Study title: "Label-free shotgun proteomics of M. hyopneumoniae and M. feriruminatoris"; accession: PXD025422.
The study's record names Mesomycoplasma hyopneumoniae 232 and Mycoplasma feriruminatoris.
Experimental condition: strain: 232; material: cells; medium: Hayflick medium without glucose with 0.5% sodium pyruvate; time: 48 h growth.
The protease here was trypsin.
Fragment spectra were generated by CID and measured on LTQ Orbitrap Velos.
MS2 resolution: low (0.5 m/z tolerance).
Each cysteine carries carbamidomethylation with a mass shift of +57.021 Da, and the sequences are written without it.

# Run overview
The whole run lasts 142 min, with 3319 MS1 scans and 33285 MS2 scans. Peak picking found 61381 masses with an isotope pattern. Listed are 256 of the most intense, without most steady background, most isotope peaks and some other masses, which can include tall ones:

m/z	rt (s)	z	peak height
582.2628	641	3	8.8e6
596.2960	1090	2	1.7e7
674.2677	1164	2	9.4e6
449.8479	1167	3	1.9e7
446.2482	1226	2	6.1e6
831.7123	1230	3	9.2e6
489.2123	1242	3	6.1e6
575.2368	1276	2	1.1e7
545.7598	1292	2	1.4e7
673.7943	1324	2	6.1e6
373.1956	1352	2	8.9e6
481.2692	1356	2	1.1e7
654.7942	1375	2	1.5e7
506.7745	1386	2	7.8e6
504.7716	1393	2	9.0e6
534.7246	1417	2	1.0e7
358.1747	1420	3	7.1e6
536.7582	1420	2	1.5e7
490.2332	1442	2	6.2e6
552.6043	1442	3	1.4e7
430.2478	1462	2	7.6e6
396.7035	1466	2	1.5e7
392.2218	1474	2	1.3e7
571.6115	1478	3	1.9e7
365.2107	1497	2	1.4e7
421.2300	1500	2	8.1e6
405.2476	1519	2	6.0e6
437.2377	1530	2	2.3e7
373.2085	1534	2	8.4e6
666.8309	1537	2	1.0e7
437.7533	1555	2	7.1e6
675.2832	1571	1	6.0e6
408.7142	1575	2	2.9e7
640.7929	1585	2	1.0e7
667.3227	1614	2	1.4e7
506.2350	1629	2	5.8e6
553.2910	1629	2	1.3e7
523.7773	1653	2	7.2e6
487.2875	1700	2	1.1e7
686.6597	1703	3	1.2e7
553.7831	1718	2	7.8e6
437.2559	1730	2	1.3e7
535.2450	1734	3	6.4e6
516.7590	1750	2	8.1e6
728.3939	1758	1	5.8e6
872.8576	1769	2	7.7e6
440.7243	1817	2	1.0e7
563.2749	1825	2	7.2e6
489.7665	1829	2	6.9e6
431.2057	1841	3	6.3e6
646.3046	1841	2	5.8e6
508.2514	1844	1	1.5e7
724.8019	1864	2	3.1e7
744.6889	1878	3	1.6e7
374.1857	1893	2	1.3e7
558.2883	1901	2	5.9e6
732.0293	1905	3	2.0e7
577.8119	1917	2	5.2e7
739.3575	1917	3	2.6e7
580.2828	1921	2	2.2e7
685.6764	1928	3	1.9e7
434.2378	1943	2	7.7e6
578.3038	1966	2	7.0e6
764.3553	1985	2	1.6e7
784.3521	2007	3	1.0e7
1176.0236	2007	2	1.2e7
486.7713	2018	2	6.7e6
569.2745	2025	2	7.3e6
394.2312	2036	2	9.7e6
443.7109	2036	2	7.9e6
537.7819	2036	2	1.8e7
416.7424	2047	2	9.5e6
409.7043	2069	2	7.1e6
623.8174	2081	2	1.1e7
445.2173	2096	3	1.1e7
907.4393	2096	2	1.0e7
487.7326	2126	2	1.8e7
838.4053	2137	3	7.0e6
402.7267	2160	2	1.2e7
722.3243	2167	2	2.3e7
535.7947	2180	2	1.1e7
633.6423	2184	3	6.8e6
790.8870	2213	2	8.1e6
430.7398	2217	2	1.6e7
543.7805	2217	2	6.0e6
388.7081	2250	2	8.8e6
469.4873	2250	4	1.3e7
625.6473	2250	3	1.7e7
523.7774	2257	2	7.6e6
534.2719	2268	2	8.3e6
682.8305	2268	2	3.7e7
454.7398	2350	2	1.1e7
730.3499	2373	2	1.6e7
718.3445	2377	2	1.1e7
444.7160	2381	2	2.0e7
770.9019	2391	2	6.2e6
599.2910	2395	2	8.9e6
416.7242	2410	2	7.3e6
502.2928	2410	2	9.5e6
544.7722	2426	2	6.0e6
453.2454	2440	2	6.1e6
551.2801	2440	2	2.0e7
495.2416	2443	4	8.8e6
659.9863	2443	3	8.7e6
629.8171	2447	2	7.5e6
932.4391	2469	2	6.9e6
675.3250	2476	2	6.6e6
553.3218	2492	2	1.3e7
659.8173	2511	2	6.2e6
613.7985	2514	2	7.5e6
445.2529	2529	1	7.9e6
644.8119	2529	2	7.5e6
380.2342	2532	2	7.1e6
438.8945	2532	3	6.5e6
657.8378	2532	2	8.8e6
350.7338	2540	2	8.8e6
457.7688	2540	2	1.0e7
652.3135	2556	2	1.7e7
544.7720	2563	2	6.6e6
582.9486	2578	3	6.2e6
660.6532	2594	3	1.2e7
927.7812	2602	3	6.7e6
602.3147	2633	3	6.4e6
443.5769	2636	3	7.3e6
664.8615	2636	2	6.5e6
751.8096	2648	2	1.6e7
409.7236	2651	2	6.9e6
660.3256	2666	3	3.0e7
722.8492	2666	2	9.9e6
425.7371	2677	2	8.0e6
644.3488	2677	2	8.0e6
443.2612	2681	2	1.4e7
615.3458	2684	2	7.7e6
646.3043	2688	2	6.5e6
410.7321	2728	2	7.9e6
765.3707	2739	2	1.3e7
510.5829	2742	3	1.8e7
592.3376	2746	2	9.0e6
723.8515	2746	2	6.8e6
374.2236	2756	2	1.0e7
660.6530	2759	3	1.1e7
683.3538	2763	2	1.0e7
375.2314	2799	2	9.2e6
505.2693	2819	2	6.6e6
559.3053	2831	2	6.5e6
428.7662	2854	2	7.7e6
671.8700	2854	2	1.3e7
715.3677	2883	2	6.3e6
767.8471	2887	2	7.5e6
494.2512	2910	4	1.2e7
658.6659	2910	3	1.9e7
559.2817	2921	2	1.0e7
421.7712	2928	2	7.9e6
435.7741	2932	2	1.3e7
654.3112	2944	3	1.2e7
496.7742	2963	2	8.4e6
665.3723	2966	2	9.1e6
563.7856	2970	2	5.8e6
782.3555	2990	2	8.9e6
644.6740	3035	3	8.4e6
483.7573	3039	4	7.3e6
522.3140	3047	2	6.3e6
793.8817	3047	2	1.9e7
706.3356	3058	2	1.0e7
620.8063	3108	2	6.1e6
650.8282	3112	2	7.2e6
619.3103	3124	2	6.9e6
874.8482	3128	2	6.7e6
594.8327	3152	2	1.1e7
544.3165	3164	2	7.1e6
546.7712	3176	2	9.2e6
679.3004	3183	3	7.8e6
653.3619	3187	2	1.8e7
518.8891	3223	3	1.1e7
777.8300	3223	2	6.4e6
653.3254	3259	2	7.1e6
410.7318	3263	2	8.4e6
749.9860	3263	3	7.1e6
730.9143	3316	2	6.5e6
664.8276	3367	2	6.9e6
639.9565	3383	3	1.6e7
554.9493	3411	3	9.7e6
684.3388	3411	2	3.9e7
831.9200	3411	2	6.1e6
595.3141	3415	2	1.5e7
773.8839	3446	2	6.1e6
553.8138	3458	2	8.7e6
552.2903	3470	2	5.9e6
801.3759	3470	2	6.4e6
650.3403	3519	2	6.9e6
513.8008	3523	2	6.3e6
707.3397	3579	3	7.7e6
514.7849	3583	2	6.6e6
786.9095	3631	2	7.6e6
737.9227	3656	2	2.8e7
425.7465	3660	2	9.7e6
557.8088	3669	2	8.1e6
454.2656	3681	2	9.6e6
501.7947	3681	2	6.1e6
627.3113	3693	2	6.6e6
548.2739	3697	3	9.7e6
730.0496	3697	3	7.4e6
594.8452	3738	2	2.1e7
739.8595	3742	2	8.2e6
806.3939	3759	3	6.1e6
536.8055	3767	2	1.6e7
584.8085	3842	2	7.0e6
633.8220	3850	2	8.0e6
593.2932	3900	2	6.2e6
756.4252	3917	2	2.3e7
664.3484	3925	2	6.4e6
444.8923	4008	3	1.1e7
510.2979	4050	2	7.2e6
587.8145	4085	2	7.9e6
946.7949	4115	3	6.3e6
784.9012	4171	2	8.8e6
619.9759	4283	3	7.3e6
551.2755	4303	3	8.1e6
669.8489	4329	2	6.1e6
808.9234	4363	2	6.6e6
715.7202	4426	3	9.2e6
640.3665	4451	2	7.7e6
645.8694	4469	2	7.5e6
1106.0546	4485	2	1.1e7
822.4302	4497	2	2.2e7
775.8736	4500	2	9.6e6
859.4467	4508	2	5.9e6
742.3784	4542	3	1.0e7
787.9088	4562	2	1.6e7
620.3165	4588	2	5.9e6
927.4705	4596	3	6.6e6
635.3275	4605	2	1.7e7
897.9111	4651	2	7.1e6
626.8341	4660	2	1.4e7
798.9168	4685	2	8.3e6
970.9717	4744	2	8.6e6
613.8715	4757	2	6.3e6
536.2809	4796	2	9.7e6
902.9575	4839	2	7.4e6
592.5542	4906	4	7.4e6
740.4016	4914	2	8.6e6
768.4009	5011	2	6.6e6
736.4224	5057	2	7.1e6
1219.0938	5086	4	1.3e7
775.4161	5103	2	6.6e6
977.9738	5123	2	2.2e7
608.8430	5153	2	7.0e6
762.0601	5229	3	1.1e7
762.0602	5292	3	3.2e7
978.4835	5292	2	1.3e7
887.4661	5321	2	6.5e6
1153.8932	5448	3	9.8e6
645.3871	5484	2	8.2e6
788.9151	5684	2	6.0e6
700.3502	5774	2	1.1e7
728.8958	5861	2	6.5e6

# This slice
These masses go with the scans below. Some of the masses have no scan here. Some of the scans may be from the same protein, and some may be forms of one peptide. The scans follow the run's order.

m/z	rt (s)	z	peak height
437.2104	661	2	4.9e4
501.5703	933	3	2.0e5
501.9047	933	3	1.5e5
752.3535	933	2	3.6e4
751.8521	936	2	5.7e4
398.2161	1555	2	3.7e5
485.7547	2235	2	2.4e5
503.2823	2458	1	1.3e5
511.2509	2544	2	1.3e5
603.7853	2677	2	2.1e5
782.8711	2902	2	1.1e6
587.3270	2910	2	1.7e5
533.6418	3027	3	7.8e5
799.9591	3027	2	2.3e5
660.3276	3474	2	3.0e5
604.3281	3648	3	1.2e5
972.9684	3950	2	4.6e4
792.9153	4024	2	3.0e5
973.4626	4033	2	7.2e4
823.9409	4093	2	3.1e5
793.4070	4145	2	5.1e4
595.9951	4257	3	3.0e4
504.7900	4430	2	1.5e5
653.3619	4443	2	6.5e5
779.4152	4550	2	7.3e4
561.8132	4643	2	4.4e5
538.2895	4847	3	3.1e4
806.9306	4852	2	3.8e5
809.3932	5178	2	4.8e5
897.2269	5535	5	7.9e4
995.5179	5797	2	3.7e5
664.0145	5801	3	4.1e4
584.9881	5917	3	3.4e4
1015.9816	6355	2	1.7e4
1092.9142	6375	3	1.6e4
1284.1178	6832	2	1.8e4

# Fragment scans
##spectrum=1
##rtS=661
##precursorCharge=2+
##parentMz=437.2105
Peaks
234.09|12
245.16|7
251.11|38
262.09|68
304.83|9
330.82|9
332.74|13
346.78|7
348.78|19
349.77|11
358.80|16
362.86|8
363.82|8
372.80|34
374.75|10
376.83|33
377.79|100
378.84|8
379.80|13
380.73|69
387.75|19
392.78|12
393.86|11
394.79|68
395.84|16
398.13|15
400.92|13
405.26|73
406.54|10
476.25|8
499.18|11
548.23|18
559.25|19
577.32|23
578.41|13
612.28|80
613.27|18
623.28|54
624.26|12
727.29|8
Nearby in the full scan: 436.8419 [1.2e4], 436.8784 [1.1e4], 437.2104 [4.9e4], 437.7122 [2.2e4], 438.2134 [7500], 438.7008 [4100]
Assignment: LHM[Oxidation]VDDK, very strong
Peak labels: 262.09 = y2, 476.25 = y4, 623.28 = y5, 380.73 = y6++, 251.11 = b2, 398.13 = b3, 612.28 = b5, 727.29 = b6, 245.16 = y2-NH3, 613.27 = b5 isotope, 624.26 = y5 isotope

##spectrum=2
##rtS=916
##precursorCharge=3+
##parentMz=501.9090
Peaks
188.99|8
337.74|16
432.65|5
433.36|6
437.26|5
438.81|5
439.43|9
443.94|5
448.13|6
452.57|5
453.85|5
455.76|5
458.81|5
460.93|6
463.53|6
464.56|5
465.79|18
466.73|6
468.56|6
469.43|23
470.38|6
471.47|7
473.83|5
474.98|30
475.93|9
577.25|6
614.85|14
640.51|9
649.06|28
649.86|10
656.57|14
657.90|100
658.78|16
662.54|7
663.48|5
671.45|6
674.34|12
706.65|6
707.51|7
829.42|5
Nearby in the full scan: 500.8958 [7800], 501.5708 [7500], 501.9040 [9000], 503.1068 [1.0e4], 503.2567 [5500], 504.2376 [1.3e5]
Assignment: TSPKGEDNPTAEEK at M+1, moderate
Peak labels: 577.25 = y5, 674.34 = y6, 337.74 = y6++, 657.90 = y12++, 188.99 = b2, 829.42 = b8, 649.06 = y12-H2O++

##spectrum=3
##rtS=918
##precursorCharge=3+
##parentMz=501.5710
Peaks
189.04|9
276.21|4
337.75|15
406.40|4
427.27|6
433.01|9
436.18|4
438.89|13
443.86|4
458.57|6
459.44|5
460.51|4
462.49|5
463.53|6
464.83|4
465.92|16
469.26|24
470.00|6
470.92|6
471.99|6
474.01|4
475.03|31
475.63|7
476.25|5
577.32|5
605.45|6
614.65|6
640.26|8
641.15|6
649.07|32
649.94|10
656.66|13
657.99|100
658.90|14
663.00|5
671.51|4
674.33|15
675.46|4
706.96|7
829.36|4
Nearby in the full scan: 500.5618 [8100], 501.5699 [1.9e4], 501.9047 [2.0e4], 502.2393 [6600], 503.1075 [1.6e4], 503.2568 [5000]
Assignment: TSPKGEDNPTAEEK, strong
Peak labels: 276.21 = y2, 577.32 = y5, 674.33 = y6, 337.75 = y6++, 657.99 = y12++, 438.89 = y12+++, 189.04 = b2, 829.36 = b8, 433.01 = y12-H2O+++, 675.46 = y6 isotope

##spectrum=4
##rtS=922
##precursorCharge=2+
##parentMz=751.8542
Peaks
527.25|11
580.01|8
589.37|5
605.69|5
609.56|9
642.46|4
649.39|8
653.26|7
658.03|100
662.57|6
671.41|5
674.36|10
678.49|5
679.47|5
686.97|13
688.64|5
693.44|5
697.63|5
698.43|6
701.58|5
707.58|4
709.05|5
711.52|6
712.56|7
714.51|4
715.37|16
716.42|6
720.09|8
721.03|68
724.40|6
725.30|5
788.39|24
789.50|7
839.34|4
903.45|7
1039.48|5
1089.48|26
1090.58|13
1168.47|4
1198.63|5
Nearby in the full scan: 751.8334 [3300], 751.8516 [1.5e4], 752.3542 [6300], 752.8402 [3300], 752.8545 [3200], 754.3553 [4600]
Assignment: TSPKGEDNPTAEEK, very strong
Peak labels: 674.36 = y6, 788.39 = y7, 903.45 = y8, 1089.48 = y10, 609.56 = y11++, 658.03 = y12++, 715.37 = b7, 716.42 = b7 isotope, 789.50 = y7 isotope, 1090.58 = y10 isotope

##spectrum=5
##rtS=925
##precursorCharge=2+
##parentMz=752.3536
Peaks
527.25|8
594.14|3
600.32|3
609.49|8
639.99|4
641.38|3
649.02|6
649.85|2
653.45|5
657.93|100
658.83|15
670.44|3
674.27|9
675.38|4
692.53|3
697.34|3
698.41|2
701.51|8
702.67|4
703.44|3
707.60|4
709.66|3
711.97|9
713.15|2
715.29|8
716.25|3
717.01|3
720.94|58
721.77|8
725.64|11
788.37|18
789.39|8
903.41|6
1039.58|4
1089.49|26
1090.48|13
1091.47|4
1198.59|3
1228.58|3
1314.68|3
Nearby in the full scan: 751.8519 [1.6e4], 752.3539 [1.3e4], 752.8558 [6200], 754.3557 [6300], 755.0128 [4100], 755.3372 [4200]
Assignment: TSPKGEDNPTAEEK at M+1, very strong
Peak labels: 674.27 = y6, 788.37 = y7, 903.41 = y8, 1089.49 = y10, 609.49 = y11++, 1314.68 = y12, 657.93 = y12++, 701.51 = y13++, 600.32 = b6, 715.29 = b7, 697.34 = b7-H2O, 675.38 = y6 isotope, 716.25 = b7 isotope, 789.39 = y7 isotope, 1090.48 = y10 isotope

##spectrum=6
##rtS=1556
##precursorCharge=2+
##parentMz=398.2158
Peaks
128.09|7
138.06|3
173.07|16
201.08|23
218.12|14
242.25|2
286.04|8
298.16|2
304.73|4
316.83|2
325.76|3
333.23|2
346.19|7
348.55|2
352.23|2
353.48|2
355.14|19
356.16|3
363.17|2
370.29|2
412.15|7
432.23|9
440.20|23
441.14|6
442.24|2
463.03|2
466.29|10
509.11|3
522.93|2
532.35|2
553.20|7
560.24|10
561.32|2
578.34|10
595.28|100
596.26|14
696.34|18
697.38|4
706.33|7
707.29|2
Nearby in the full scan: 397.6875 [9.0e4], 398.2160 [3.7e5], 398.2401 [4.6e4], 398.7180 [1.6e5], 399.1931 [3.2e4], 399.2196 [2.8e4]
Assignment: VTYVDAK, very strong
Peak labels: 218.12 = y2, 333.23 = y3, 432.23 = y4, 595.28 = y5, 298.16 = y5++, 696.34 = y6, 201.08 = b2, 578.34 = b5, 346.19 = b3-H2O, 560.24 = b5-H2O, 173.07 = a2, 561.32 = b5-H2O isotope, 596.26 = y5 isotope, 697.38 = y6 isotope

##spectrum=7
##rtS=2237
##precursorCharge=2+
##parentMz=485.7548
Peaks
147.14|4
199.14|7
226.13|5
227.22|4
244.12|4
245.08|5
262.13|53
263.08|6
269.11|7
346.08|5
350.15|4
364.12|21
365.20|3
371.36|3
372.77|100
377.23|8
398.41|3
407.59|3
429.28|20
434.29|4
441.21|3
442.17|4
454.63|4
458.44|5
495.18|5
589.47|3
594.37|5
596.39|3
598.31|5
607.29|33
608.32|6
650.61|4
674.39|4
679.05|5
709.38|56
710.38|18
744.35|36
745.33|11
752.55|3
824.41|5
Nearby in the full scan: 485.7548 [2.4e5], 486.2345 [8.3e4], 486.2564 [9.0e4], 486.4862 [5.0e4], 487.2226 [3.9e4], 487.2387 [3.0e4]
Compared with scan 1, the neutral mass is about 97.09 Da heavier. Recurring here: that scan's y2. Shifted by that mass, divided by the ion's charge: scan 1's b3 to 495.18 (b4 here), b5 to 709.38 (b6 here), b6 to 824.41 (b7 here), y6++ to 429.28 (y7++ here).
Assignment: LLHMVDDK, very strong
Peak labels: 147.14 = y1, 262.13 = y2, 377.23 = y3, 607.29 = y5, 744.35 = y6, 372.77 = y6++, 429.28 = y7++, 227.22 = b2, 364.12 = b3, 495.18 = b4, 594.37 = b5, 709.38 = b6, 824.41 = b7, 244.12 = y2-H2O, 245.08 = y2-NH3, 199.14 = a2, 365.20 = b3 isotope, 608.32 = y5 isotope, 710.38 = b6 isotope, 745.33 = y6 isotope

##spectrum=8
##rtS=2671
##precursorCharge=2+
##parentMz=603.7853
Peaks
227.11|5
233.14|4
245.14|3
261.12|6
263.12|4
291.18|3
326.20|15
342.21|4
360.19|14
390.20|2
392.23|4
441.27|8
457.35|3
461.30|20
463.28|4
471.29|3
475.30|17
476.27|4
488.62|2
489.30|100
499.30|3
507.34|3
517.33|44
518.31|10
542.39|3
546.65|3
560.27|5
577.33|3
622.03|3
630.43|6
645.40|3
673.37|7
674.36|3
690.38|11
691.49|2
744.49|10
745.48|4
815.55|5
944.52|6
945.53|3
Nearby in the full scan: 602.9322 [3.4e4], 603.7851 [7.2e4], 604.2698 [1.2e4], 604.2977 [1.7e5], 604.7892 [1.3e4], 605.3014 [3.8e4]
Assignment: FDEANIPESGK, very strong
Peak labels: 291.18 = y3, 517.33 = y5, 630.43 = y6, 744.49 = y7, 815.55 = y8, 944.52 = y9, 263.12 = b2, 392.23 = b3, 463.28 = b4, 577.33 = b5, 690.38 = b6, 499.30 = y5-H2O, 245.14 = b2-H2O, 560.27 = b5-NH3, 673.37 = b6-NH3, 518.31 = y5 isotope, 674.36 = b6-NH3 isotope, 691.49 = b6 isotope, 745.48 = y7 isotope, 945.53 = y9 isotope

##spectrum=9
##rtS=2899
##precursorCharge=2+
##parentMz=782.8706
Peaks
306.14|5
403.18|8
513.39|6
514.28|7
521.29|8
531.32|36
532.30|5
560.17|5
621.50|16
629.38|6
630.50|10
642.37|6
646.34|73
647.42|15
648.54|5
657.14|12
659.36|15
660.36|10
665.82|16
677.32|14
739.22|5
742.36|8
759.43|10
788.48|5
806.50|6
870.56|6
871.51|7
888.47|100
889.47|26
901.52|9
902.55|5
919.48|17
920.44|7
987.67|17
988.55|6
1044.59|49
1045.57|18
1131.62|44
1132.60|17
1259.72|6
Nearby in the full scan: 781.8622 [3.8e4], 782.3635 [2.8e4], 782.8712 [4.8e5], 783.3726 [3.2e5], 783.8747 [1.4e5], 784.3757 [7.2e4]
Assignment: SFAQSGVEIDQNNR, very strong
Peak labels: 403.18 = y3, 531.32 = y4, 646.34 = y5, 759.43 = y6, 888.47 = y7, 987.67 = y8, 1044.59 = y9, 1131.62 = y10, 630.50 = y11++, 665.82 = y12++, 306.14 = b3, 521.29 = b5, 677.32 = b7, 806.50 = b8, 919.48 = b9, 513.39 = y4-H2O, 514.28 = y4-NH3, 629.38 = y5-NH3, 742.36 = y6-NH3, 870.56 = y7-H2O, 871.51 = y7-NH3, 621.50 = y11-H2O++, 657.14 = y12-H2O++, 560.17 = b6-H2O, 659.36 = b7-H2O, 788.48 = b8-H2O, 901.52 = b9-H2O, 532.30 = y4 isotope, 647.42 = y5 isotope, 889.47 = y7 isotope, 920.44 = b9 isotope, 988.55 = y8 isotope, 1045.57 = y9 isotope, 1132.60 = y10 isotope

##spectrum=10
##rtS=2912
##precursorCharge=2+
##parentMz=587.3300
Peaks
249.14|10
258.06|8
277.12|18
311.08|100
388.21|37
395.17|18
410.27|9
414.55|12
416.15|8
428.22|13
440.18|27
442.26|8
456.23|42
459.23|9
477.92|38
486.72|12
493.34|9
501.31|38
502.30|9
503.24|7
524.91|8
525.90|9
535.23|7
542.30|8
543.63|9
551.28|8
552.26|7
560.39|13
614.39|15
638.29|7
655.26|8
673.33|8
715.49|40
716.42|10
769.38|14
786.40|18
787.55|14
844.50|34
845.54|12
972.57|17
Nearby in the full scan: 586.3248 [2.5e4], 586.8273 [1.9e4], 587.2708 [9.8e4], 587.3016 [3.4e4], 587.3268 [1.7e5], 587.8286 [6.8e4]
Assignment: SNQETLILQK, very strong
Peak labels: 388.21 = y3, 501.31 = y4, 614.39 = y5, 715.49 = y6, 844.50 = y7, 972.57 = y8, 486.72 = y8++, 459.23 = b4, 673.33 = b6, 786.40 = b7, 258.06 = y2-NH3, 477.92 = y8-H2O++, 442.26 = b4-NH3, 542.30 = b5-H2O, 655.26 = b6-H2O, 769.38 = b7-NH3, 502.30 = y4 isotope, 716.42 = y6 isotope, 845.54 = y7 isotope

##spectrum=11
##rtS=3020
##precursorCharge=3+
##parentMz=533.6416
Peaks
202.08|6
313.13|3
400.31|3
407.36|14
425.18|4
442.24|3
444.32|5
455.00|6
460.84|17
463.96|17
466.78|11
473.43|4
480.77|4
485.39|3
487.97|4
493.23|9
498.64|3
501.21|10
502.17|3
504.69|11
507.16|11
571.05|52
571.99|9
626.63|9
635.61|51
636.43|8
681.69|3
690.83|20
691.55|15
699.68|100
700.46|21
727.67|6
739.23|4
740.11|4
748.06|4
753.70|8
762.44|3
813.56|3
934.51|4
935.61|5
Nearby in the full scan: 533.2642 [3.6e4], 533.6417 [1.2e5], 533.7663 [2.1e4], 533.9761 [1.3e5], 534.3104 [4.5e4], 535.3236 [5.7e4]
Assignment: SNQETLILQKPTVK, very strong
Peak labels: 444.32 = y4, 813.56 = y7, 407.36 = y7++, 463.96 = y8++, 571.05 = y10++, 635.61 = y11++, 699.68 = y12++, 466.78 = y12+++, 504.69 = y13+++, 202.08 = b2, 460.84 = y12-H2O+++, 313.13 = b3-NH3, 442.24 = b4-NH3, 626.63 = y11-H2O++ or b11++, 690.83 = y12-H2O++ or y12-NH3++

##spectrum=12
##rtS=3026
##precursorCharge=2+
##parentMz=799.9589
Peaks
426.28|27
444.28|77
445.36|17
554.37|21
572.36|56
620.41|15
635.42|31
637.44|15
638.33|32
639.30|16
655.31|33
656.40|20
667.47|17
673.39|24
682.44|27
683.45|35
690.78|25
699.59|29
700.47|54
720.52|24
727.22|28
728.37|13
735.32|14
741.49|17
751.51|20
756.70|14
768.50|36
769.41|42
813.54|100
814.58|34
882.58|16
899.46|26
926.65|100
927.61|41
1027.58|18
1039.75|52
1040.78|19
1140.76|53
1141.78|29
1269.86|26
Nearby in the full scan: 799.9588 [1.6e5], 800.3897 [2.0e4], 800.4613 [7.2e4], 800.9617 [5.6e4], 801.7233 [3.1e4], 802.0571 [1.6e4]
The same neutral mass as scan 11, at another charge and at about the same time. Shared peaks include scan 11's y4, y7, y11++ and y12++.
Assignment: SNQETLILQKPTVK, very strong
Peak labels: 444.28 = y4, 572.36 = y5, 700.47 = y6, 813.54 = y7, 926.65 = y8, 1039.75 = y9, 1140.76 = y10, 1269.86 = y11, 635.42 = y11++, 699.59 = y12++, 756.70 = y13++, 673.39 = b6, 899.46 = b8, 1027.58 = b9, 426.28 = y4-H2O, 554.37 = y5-H2O, 682.44 = y6-H2O, 683.45 = y6-NH3, 655.31 = b6-H2O, 769.41 = b7-NH3, 882.58 = b8-NH3, 445.36 = y4 isotope, 814.58 = y7 isotope, 927.61 = y8 isotope, 1040.78 = y9 isotope, 1141.78 = y10 isotope

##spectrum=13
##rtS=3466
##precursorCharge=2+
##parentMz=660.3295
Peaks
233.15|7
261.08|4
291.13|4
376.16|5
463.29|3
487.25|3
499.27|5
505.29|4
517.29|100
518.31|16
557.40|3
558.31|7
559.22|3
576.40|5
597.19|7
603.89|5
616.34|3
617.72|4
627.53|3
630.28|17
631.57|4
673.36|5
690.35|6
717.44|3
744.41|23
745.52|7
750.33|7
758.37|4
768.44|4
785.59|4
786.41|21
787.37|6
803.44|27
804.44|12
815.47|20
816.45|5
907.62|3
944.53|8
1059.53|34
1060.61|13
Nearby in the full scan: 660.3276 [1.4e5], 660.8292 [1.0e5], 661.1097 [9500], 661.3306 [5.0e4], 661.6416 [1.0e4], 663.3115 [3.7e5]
Compared with scan 8, the neutral mass is about 113.09 Da heavier. Recurring here: that scan's y3, y5, y6, y7, y8 and y9. Shifted by that mass: that scan's b2 to 376.16 (b3 here), b3 to 505.29 (b4 here), b4 to 576.40 (b5 here), b5 to 690.35 (b6 here), b6 to 803.44 (b7 here).
Assignment: LFDEANIPESGK, very strong
Peak labels: 291.13 = y3, 517.29 = y5, 630.28 = y6, 744.41 = y7, 815.47 = y8, 944.53 = y9, 1059.53 = y10, 603.89 = y11++, 261.08 = b2, 376.16 = b3, 505.29 = b4, 576.40 = b5, 690.35 = b6, 803.44 = b7, 499.27 = y5-H2O, 487.25 = b4-H2O, 558.31 = b5-H2O, 673.36 = b6-NH3, 786.41 = b7-NH3, 233.15 = a2, 518.31 = y5 isotope, 559.22 = b5-H2O isotope, 745.52 = y7 isotope, 787.37 = b7-NH3 isotope, 804.44 = b7 isotope, 816.45 = y8 isotope, 1060.61 = y10 isotope

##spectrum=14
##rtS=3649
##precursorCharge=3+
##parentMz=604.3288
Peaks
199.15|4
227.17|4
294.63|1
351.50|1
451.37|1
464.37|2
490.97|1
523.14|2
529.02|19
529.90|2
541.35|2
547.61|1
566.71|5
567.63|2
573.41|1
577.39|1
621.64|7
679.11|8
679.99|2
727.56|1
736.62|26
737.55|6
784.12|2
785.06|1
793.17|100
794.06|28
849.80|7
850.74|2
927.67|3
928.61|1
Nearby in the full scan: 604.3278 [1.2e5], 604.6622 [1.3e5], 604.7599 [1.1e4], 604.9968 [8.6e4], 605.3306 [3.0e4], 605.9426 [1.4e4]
Assignment: IIIDDGEKPEIHYLR, very strong
Peak labels: 927.67 = y7, 621.64 = y10++, 679.11 = y11++, 736.62 = y12++, 793.17 = y13++, 849.80 = y14++, 566.71 = y14+++, 227.17 = b2, 784.12 = y13-H2O++, 199.15 = a2, 928.61 = y7 isotope

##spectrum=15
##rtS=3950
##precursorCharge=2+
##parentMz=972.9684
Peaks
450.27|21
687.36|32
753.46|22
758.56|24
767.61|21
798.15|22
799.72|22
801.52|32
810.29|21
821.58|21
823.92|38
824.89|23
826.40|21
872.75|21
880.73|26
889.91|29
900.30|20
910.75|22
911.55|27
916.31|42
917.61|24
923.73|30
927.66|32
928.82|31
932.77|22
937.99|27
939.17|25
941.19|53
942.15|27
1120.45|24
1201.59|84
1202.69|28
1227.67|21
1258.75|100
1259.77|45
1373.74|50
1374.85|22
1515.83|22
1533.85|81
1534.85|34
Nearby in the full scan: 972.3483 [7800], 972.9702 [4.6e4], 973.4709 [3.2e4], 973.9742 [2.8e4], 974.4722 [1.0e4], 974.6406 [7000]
Assignment: GQLICDGPSTDNGELALGK, very strong
Peak labels: 801.52 = y8, 916.31 = y9, 1201.59 = y12, 1258.75 = y13, 1373.74 = y14, 1533.85 = y15, 767.61 = y15++, 823.92 = y16++, 880.73 = y17++, 1515.83 = y15-H2O, 758.56 = y15-H2O++, 911.55 = b9-NH3, 687.36 = b6 or y7, 1202.69 = y12 isotope, 1259.77 = y13 isotope, 1374.85 = y14 isotope, 1534.85 = y15 isotope

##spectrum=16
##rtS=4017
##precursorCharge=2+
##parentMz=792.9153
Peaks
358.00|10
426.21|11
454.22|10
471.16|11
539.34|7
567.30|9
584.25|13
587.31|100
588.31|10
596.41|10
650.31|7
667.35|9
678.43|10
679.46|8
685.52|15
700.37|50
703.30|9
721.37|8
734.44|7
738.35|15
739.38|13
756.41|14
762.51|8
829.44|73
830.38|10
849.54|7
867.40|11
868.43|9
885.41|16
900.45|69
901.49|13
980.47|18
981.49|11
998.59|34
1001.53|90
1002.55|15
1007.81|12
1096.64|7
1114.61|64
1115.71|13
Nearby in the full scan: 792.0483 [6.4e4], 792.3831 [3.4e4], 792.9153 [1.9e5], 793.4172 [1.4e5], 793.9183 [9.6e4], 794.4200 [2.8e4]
Assignment: AGNDILTAEIPNASAK, strong
Peak labels: 587.31 = y6, 700.37 = y7, 829.44 = y8, 900.45 = y9, 1001.53 = y10, 1114.61 = y11, 358.00 = b4, 471.16 = b5, 584.25 = b6, 756.41 = b8, 885.41 = b9, 998.59 = b10, 1096.64 = y11-H2O, 454.22 = b5-NH3, 567.30 = b6-NH3, 667.35 = b7-H2O, 738.35 = b8-H2O, 867.40 = b9-H2O, 980.47 = b10-H2O, 588.31 = y6 isotope, 830.38 = y8 isotope, 901.49 = y9 isotope, 1002.55 = y10 isotope, 1115.71 = y11 isotope

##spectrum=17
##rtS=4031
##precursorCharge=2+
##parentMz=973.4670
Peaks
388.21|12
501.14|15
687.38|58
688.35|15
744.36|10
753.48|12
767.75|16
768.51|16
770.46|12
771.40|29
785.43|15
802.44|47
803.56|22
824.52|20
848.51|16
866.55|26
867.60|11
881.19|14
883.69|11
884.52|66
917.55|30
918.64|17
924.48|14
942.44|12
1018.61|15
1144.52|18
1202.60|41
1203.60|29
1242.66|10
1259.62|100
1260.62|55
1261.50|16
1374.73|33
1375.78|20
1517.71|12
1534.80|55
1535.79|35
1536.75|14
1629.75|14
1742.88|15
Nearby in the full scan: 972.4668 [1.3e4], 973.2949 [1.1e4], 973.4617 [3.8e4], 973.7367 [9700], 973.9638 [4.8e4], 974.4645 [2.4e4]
Assignment: GQLICDGPSTDN[Deamidated]GELALGK, moderate
Peak labels: 388.21 = y4, 802.44 = y8, 917.55 = y9, 1018.61 = y10, 1202.60 = y12, 1259.62 = y13, 1374.73 = y14, 1534.80 = y15, 767.75 = y15++, 881.19 = y17++, 744.36 = b7, 1144.52 = b11, 1629.75 = b16, 1742.88 = b17, 785.43 = y8-NH3, 1242.66 = y13-NH3, 1517.71 = y15-NH3, 687.38 = b6 or y7, 824.52 = y16++ or b8-NH3, 803.56 = y8 isotope, 918.64 = y9 isotope, 1203.60 = y12 isotope, 1260.62 = y13 isotope, 1375.78 = y14 isotope, 1535.79 = y15 isotope

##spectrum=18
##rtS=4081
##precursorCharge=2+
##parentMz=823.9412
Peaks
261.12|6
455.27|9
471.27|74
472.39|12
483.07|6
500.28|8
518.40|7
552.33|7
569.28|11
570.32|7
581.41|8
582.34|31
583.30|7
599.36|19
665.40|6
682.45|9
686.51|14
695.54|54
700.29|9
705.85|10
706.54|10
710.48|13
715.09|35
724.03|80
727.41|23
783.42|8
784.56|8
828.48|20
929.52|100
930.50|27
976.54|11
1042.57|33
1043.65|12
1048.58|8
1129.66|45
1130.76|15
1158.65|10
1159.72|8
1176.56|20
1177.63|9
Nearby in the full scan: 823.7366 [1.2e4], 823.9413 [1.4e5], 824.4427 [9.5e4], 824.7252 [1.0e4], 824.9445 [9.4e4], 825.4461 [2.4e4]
Assignment: SIGPYSLTTQQPLGGK, very strong
Peak labels: 261.12 = y3, 471.27 = y5, 599.36 = y6, 727.41 = y7, 828.48 = y8, 929.52 = y9, 1042.57 = y10, 1129.66 = y11, 695.54 = y13++, 724.03 = y14++, 518.40 = b5, 1048.58 = b10, 1176.56 = b11, 581.41 = y6-H2O, 582.34 = y6-NH3, 710.48 = y7-NH3, 686.51 = y13-H2O++, 715.09 = y14-H2O++, 500.28 = b5-H2O, 700.29 = b7-H2O, 1158.65 = b11-H2O, 472.39 = y5 isotope, 583.30 = y6-NH3 isotope, 930.50 = y9 isotope, 1043.65 = y10 isotope, 1130.76 = y11 isotope, 1159.72 = b11-H2O isotope, 1177.63 = b11 isotope

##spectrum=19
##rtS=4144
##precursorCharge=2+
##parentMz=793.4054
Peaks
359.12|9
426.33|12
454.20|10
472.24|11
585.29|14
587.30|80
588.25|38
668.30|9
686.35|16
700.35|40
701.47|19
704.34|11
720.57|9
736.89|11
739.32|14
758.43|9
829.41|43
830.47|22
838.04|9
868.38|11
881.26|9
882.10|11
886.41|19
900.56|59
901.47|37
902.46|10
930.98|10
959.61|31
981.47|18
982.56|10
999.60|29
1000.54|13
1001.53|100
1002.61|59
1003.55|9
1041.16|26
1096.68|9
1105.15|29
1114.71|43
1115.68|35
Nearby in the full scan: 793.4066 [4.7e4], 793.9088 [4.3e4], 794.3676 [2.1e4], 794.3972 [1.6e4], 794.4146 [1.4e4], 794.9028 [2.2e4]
Against scan 16, the neutral mass is about 0.98 Da heavier. Shared peaks include that scan's y6, y7, y8, y9, y10 and y11.
Assignment: AGN[Deamidated]DILTAEIPNASAK, strong
Peak labels: 587.30 = y6, 700.35 = y7, 829.41 = y8, 900.56 = y9, 1001.53 = y10, 1114.71 = y11, 359.12 = b4, 472.24 = b5, 585.29 = b6, 686.35 = b7, 886.41 = b9, 999.60 = b10, 454.20 = b5-H2O, 668.30 = b7-H2O, 739.32 = b8-H2O, 868.38 = b9-H2O, 981.47 = b10-H2O, 1096.68 = b11 or y11-H2O, 588.25 = y6 isotope, 701.47 = y7 isotope, 830.47 = y8 isotope, 901.47 = y9 isotope, 982.56 = b10-H2O isotope, 1000.54 = b10 isotope, 1002.61 = y10 isotope, 1115.68 = y11 isotope

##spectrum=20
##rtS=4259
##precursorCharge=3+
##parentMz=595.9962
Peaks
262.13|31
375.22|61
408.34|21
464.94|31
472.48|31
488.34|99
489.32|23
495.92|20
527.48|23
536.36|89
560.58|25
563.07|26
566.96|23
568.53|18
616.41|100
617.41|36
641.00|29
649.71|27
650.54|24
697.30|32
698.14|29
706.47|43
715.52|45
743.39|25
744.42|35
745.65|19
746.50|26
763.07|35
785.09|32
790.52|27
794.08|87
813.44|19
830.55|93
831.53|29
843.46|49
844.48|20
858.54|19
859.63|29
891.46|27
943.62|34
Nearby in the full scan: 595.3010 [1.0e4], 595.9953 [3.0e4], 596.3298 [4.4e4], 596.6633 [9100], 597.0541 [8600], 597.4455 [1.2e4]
Assignment: VKN[Deamidated]GEGGTVIDVQILSR, strong
Peak labels: 262.13 = y2, 375.22 = y3, 488.34 = y4, 616.41 = y5, 715.52 = y6, 830.55 = y7, 943.62 = y8, 472.48 = y8++, 744.42 = b8, 843.46 = b9, 536.36 = b11++, 649.71 = b13++, 706.47 = b14++, 763.07 = b15++, 813.44 = y7-NH3, 527.48 = b11-H2O++, 641.00 = b13-H2O++, 489.32 = y4 isotope, 617.41 = y5 isotope, 831.53 = y7 isotope, 844.48 = b9 isotope

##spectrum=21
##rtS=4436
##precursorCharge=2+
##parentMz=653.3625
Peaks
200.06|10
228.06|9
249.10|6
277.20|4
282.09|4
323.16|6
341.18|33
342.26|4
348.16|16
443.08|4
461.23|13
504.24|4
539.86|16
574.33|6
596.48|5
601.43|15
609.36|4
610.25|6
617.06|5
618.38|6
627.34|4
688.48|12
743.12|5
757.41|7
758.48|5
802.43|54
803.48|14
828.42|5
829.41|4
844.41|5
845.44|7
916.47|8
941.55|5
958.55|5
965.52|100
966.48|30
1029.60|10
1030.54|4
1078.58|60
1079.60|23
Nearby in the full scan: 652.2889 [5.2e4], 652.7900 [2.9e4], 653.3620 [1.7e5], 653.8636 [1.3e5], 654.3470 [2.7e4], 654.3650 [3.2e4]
Assignment: NLLYNNIISGGK, very strong
Peak labels: 348.16 = y4, 461.23 = y5, 574.33 = y6, 688.48 = y7, 802.43 = y8, 965.52 = y9, 1078.58 = y10, 539.86 = y10++, 596.48 = y11++, 228.06 = b2, 341.18 = b3, 504.24 = b4, 618.38 = b5, 845.44 = b7, 958.55 = b8, 323.16 = b3-H2O, 601.43 = b5-NH3, 828.42 = b7-NH3, 941.55 = b8-NH3, 200.06 = a2, 803.48 = y8 isotope, 966.48 = y9 isotope, 1079.60 = y10 isotope

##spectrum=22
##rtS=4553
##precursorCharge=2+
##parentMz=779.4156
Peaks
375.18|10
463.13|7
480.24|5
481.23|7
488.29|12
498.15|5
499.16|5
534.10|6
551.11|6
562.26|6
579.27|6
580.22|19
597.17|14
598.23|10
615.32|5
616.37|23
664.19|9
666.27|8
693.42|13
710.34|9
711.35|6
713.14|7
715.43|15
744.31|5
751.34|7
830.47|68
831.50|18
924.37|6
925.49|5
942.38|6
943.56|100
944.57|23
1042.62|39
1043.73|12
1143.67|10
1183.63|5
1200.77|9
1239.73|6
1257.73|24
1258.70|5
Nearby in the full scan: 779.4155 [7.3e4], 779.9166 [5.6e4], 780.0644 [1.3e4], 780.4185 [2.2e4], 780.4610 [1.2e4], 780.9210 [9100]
Against scan 20, the neutral mass is about 228.15 Da lighter. Recurring here: scan 20's y3, y4, y5, y6, y7 and y8. Moved by the same mass: that scan's b9 to 615.32 (b7 here).
Assignment: NGEGGTVIDVQILSR, very strong
Peak labels: 375.18 = y3, 488.29 = y4, 616.37 = y5, 715.43 = y6, 830.47 = y7, 943.56 = y8, 1042.62 = y9, 1143.67 = y10, 1200.77 = y11, 1257.73 = y12, 615.32 = b7, 942.38 = b10, 1239.73 = y12-H2O, 498.15 = b6-H2O, 499.16 = b6-NH3, 597.17 = b7-H2O, 710.34 = b8-H2O, 924.37 = b10-H2O, 831.50 = y7 isotope, 944.57 = y8 isotope, 1043.73 = y9 isotope, 1258.70 = y12 isotope

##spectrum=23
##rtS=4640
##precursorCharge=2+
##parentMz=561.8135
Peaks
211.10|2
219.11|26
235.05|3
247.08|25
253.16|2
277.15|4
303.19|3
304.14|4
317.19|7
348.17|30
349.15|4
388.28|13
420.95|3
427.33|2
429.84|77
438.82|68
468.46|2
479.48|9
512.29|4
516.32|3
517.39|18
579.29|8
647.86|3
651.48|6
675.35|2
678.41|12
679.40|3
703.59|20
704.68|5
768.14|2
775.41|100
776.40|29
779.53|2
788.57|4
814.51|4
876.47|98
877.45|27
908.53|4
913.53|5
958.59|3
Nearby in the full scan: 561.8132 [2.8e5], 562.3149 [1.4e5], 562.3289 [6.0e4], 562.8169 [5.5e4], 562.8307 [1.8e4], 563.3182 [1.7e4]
Assignment: FVTPVFDGIK, strong
Peak labels: 317.19 = y3, 579.29 = y5, 678.41 = y6, 775.41 = y7, 388.28 = y7++, 876.47 = y8, 438.82 = y8++, 247.08 = b2, 348.17 = b3, 429.84 = y8-H2O++, 479.48 = y9-H2O++, 427.33 = b4-H2O, 219.11 = a2, 516.32 = a5, 679.40 = y6 isotope, 776.40 = y7 isotope, 877.45 = y8 isotope

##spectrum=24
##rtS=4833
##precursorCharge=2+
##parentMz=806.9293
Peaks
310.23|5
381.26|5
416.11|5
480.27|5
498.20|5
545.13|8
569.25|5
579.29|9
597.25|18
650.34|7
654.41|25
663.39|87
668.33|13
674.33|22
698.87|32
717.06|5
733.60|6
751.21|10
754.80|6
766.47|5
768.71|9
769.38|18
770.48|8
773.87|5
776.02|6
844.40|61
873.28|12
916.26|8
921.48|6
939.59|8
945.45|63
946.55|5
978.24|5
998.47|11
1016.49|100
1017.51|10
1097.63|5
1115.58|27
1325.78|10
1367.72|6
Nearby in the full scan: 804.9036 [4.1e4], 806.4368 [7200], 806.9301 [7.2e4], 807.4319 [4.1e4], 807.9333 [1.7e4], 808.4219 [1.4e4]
Assignment: SEAPLVATGIEEAVAR, very strong
Peak labels: 416.11 = y4, 545.13 = y5, 674.33 = y6, 844.40 = y8, 945.45 = y9, 1016.49 = y10, 1115.58 = y11, 1325.78 = y13, 663.39 = y13++, 698.87 = y14++, 498.20 = b5, 597.25 = b6, 668.33 = b7, 769.38 = b8, 939.59 = b10, 1367.72 = b14, 998.47 = y10-H2O, 1097.63 = y11-H2O, 654.41 = y13-H2O++, 480.27 = b5-H2O, 579.29 = b6-H2O, 650.34 = b7-H2O, 921.48 = b10-H2O, 569.25 = a6, 770.48 = b8 isotope, 946.55 = y9 isotope, 1017.51 = y10 isotope

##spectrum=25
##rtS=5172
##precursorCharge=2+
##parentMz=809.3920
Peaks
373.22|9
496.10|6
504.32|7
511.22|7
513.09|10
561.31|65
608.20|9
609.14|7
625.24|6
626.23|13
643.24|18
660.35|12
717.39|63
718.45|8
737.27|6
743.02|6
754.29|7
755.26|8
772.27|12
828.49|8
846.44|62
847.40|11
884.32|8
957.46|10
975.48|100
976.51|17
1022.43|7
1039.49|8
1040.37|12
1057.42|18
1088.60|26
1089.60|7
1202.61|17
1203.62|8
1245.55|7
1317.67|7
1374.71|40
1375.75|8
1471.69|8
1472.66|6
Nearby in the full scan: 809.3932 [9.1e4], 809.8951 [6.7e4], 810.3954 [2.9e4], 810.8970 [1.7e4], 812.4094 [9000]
Assignment: DQGDNLEEGVGMLIK, very strong
Peak labels: 373.22 = y3, 504.32 = y4, 561.31 = y5, 660.35 = y6, 717.39 = y7, 846.44 = y8, 975.48 = y9, 1088.60 = y10, 1202.61 = y11, 1317.67 = y12, 1374.71 = y13, 643.24 = b6, 772.27 = b7, 1057.42 = b10, 1245.55 = b12, 1471.69 = b14, 828.49 = y8-H2O, 957.46 = y9-H2O, 743.02 = y14-H2O++, 513.09 = b5-NH3, 625.24 = b6-H2O, 626.23 = b6-NH3, 754.29 = b7-H2O, 755.26 = b7-NH3, 884.32 = b8-NH3, 1039.49 = b10-H2O, 1040.37 = b10-NH3, 718.45 = y7 isotope, 847.40 = y8 isotope, 976.51 = y9 isotope, 1089.60 = y10 isotope, 1203.62 = y11 isotope, 1375.75 = y13 isotope, 1472.66 = b14 isotope

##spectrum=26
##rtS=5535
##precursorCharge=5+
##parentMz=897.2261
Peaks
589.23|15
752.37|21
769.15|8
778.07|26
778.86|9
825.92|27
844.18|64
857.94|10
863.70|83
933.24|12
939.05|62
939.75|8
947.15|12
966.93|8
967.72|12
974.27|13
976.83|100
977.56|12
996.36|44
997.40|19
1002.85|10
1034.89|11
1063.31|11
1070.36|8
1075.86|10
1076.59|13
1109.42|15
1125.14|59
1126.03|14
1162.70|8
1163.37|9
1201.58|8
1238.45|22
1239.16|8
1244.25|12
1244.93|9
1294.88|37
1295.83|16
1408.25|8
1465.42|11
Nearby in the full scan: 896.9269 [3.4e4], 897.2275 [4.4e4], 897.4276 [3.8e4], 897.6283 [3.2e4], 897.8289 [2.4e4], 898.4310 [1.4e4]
Assignment: LEVHKNDQENQEGEEIKDPLELPEIPSNFIDEYNQDGR at M+1, weak / LEVHKNDQENQEGEEIKDPLELPEIPSN[Deamidated]FIDEYNQDGR, very weak / LEVHKNDQEN[Deamidated]QEGEEIKDPLELPEIPSNFIDEYNQDGR, very weak / LEVHKN[Deamidated]DQENQEGEEIKDPLELPEIPSNFIDEYNQDGR, very weak
Peak labels (best match): 589.23 = y5, 752.37 = y6, 996.36 = y8, 1109.42 = y9, 778.07 = y13++, 1125.14 = y19++, 1294.88 = b22++, 939.05 = b24+++, 976.83 = b25+++, 1162.70 = b30+++, 1244.25 = b32+++, 769.15 = y13-H2O++, 825.92 = b14++ or b21+++, 863.70 = b22+++ or y22+++, 1238.45 = b21++ or y10-H2O, 997.40 = y8 isotope

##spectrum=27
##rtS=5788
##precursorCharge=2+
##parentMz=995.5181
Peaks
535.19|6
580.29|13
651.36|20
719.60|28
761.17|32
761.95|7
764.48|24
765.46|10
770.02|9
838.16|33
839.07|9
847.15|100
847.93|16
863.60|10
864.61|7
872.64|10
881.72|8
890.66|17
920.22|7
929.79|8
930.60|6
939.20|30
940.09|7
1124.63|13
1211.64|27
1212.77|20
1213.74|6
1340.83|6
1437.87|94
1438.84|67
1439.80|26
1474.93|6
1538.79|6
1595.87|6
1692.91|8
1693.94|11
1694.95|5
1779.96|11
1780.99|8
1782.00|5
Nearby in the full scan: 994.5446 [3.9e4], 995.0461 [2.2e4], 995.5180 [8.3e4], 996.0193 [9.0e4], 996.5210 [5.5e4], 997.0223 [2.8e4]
Assignment: IPSPGTPESFNVLAYELR, very strong
Peak labels: 580.29 = y4, 651.36 = y5, 764.48 = y6, 863.60 = y7, 1124.63 = y9, 1211.64 = y10, 1340.83 = y11, 1437.87 = y12, 719.60 = y12++, 1538.79 = y13, 770.02 = y13++, 1595.87 = y14, 1692.91 = y15, 847.15 = y15++, 1779.96 = y16, 890.66 = y16++, 939.20 = y17++, 761.17 = y13-H2O++, 838.16 = y15-H2O++, 881.72 = y16-H2O++, 535.19 = b6-H2O, 765.46 = y6 isotope, 864.61 = y7 isotope, 1212.77 = y10 isotope, 1438.84 = y12 isotope, 1780.99 = y16 isotope

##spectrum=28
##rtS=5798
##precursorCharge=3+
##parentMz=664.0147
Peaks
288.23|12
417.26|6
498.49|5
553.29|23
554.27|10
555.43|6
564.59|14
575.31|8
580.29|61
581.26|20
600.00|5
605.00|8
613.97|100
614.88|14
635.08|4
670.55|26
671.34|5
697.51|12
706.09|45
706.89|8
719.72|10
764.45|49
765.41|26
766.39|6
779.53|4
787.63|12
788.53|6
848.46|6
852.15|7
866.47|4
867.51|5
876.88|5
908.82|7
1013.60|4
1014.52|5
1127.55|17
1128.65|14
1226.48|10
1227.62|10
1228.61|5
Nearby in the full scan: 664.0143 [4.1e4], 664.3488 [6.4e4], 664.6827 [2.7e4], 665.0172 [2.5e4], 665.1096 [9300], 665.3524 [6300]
Same neutral mass as scan 27, at another charge and at about the same time. Shared peaks include that scan's y4, y6 and y12++.
Assignment: IPSPGTPESFNVLAYELR, very strong
Peak labels: 288.23 = y2, 417.26 = y3, 580.29 = y4, 764.45 = y6, 719.72 = y12++, 553.29 = b6, 779.53 = b8, 866.47 = b9, 1013.60 = b10, 1127.55 = b11, 564.59 = b11++, 1226.48 = b12, 613.97 = b12++, 670.55 = b13++, 706.09 = b14++, 787.63 = b15++, 852.15 = b16++, 848.46 = b9-H2O, 498.49 = b10-H2O++, 605.00 = b12-H2O++, 554.27 = b6 isotope, 581.26 = y4 isotope, 765.41 = y6 isotope, 1128.65 = b11 isotope

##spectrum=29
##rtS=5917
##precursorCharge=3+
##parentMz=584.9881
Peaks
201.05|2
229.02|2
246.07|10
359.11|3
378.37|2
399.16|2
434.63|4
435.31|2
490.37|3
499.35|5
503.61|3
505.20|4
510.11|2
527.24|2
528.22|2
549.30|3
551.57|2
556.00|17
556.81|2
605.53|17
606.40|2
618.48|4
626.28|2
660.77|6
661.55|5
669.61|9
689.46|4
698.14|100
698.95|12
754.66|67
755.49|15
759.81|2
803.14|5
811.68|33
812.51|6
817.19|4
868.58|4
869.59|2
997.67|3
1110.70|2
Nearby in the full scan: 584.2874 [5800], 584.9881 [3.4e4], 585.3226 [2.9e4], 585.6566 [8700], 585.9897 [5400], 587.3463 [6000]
Assignment: MNIGQVLELHLGMVAK, very strong
Peak labels: 505.20 = y5, 618.48 = y6, 378.37 = y7++, 868.58 = y8, 997.67 = y9, 499.35 = y9++, 1110.70 = y10, 556.00 = y10++, 605.53 = y11++, 669.61 = y12++, 698.14 = y13++, 754.66 = y14++, 503.61 = y14+++, 811.68 = y15++, 246.07 = b2, 359.11 = b3, 490.37 = y9-H2O++, 399.16 = b4-NH3, 527.24 = b5-NH3, 626.28 = b6-NH3, 869.59 = y8 isotope

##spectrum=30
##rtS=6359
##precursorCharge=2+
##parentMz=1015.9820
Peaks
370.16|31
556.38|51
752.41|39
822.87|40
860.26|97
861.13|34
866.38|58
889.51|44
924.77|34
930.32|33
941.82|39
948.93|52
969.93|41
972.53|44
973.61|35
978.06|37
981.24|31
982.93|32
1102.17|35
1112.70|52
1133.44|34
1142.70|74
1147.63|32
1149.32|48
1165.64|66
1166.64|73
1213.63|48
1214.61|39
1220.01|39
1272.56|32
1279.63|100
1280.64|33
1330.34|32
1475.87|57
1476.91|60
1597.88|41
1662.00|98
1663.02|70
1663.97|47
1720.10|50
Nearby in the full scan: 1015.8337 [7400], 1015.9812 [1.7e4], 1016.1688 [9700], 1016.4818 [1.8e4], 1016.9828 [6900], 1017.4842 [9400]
Assignment: LFDGISGQAFENPVSVGYM, strong
Peak labels: 370.16 = y3, 556.38 = y5, 752.41 = y7, 866.38 = y8, 1142.70 = y10, 1213.63 = y11, 889.51 = b9, 1165.64 = b11, 1279.63 = b12, 1475.87 = b14, 1662.00 = b16, 1147.63 = b11-H2O, 1214.61 = y11 isotope, 1280.64 = b12 isotope, 1476.91 = b14 isotope, 1663.02 = b16 isotope

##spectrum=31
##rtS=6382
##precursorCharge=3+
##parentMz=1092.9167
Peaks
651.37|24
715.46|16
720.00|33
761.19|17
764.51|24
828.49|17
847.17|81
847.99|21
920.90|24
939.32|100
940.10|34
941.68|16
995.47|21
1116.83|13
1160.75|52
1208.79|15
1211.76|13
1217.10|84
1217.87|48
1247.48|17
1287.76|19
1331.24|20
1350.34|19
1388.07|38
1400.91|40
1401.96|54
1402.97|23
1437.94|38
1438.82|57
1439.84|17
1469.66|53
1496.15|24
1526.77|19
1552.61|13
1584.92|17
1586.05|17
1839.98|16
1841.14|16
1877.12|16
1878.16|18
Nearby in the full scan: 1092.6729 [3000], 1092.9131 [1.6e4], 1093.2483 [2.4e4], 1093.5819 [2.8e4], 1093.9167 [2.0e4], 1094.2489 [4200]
Compared with scan 27, this peptide measures about 1286.71 Da heavier. Shared peaks include that scan's y5, y6, y10, y12, y15++ and y17++.
Assignment: NLLYNNIISGGKIPSPGTPESFNVLAYELR, strong
Peak labels: 651.37 = y5, 764.51 = y6, 1211.76 = y10, 1437.94 = y12, 847.17 = y15++, 1877.12 = y17, 939.32 = y17++, 995.47 = y18++, 1116.83 = y21++, 1217.10 = y23++, 1287.76 = b12, 1400.91 = b13, 1584.92 = b15, 1839.98 = b18, 920.90 = b18++, 715.46 = b6-NH3, 828.49 = b7-NH3, 1586.05 = b15 isotope, 1841.14 = b18 isotope, 1878.16 = y17 isotope

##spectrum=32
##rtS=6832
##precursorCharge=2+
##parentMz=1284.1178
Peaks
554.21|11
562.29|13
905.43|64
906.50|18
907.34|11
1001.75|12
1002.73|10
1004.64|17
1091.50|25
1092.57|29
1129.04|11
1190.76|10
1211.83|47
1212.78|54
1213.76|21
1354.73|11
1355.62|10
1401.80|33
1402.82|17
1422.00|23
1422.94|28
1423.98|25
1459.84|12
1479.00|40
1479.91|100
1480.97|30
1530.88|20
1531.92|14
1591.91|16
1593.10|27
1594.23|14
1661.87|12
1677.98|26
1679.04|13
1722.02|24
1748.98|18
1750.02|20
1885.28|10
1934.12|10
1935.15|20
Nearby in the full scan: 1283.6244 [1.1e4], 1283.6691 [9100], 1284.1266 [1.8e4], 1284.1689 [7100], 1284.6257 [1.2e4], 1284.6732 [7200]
Assignment: LFDGISGQAFENPVSVGYMYMLK at M+1, moderate / LFDGISGQAFEN[Deamidated]PVSVGYMYMLK, very weak / LFDGISGQ[Deamidated]AFENPVSVGYMYMLK, very weak
Peak labels (best match): 905.43 = y7, 1004.64 = y8, 1091.50 = y9, 1190.76 = y10, 1401.80 = y12, 1530.88 = y13, 1677.98 = y14, 1748.98 = y15, 1934.12 = y17, 1661.87 = b16, 906.50 = y7 isotope, 1402.82 = y12 isotope, 1531.92 = y13 isotope, 1679.04 = y14 isotope, 1750.02 = y15 isotope

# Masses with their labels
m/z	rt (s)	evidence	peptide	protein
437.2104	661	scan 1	LHM[Oxidation]VDDK	rpoB
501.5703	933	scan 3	TSPKGEDNPTAEEK	rpoB
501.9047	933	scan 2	TSPKGEDNPTAEEK at M+1 (uncertain)	rpoB, if the peptide is right
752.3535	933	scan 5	TSPKGEDNPTAEEK at M+1	rpoB
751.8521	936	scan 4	TSPKGEDNPTAEEK	rpoB
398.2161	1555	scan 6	VTYVDAK	rpoB
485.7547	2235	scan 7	LLHMVDDK	rpoB
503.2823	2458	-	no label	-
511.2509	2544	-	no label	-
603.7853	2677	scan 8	FDEANIPESGK	rpoB
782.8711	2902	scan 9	SFAQSGVEIDQNNR	rpoB
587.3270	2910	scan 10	SNQETLILQK	rpoB
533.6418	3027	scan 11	SNQETLILQKPTVK	rpoB
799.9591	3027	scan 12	SNQETLILQKPTVK	rpoB
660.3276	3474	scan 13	LFDEANIPESGK	rpoB
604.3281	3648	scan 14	IIIDDGEKPEIHYLR	rpoB
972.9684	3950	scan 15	GQLICDGPSTDNGELALGK	rpoB
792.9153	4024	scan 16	AGNDILTAEIPNASAK	rpoB
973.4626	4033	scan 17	GQLICDGPSTDN[Deamidated]GELALGK (uncertain)	rpoB, if the peptide is right
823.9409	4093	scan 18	SIGPYSLTTQQPLGGK	rpoB
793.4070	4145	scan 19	AGN[Deamidated]DILTAEIPNASAK	rpoB
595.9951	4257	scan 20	VKN[Deamidated]GEGGTVIDVQILSR	rpoB
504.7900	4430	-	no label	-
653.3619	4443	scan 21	NLLYNNIISGGK	rpoB
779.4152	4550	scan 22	NGEGGTVIDVQILSR	rpoB
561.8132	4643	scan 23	FVTPVFDGIK	rpoB
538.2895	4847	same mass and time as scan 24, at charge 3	SEAPLVATGIEEAVAR	rpoB
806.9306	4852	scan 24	SEAPLVATGIEEAVAR	rpoB
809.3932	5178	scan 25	DQGDNLEEGVGMLIK	rpoB
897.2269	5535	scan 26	LEVHKNDQENQEGEEIKDPLELPEIPSNFIDEYNQDGR at M+1 (uncertain)	rpoB
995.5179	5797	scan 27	IPSPGTPESFNVLAYELR	rpoB
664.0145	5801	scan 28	IPSPGTPESFNVLAYELR	rpoB
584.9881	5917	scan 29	MNIGQVLELHLGMVAK	rpoB
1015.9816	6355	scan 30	LFDGISGQAFENPVSVGYM	rpoB
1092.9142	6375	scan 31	NLLYNNIISGGKIPSPGTPESFNVLAYELR	rpoB
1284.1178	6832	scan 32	LFDGISGQAFENPVSVGYMYMLK at M+1 (modification uncertain)	rpoB

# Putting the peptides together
- Scans 1, 3, 4, 5, 6, 7, 8, 9, 10, 11, 12, 13, 14, 15, 16, 18, 19, 20, 21, 22, 23, 24, 25, 26, 27, 28, 29, 30, 31 and 32: 25 peptides of DNA-directed RNA polymerase subunit beta (rpoB, Q5ZZS1, Mesomycoplasma hyopneumoniae). These scans cover residues 599-612, 679-694, 708-714, 716-730, 735-748, 756-774, 821-836, 863-876, 896-927, 983-998, 1004-1013, 1020-1031, 1034-1064, 1069-1084, 1124-1153 and 1159-1196 of its 1220 residues. Scans 2 and 17 may belong here too.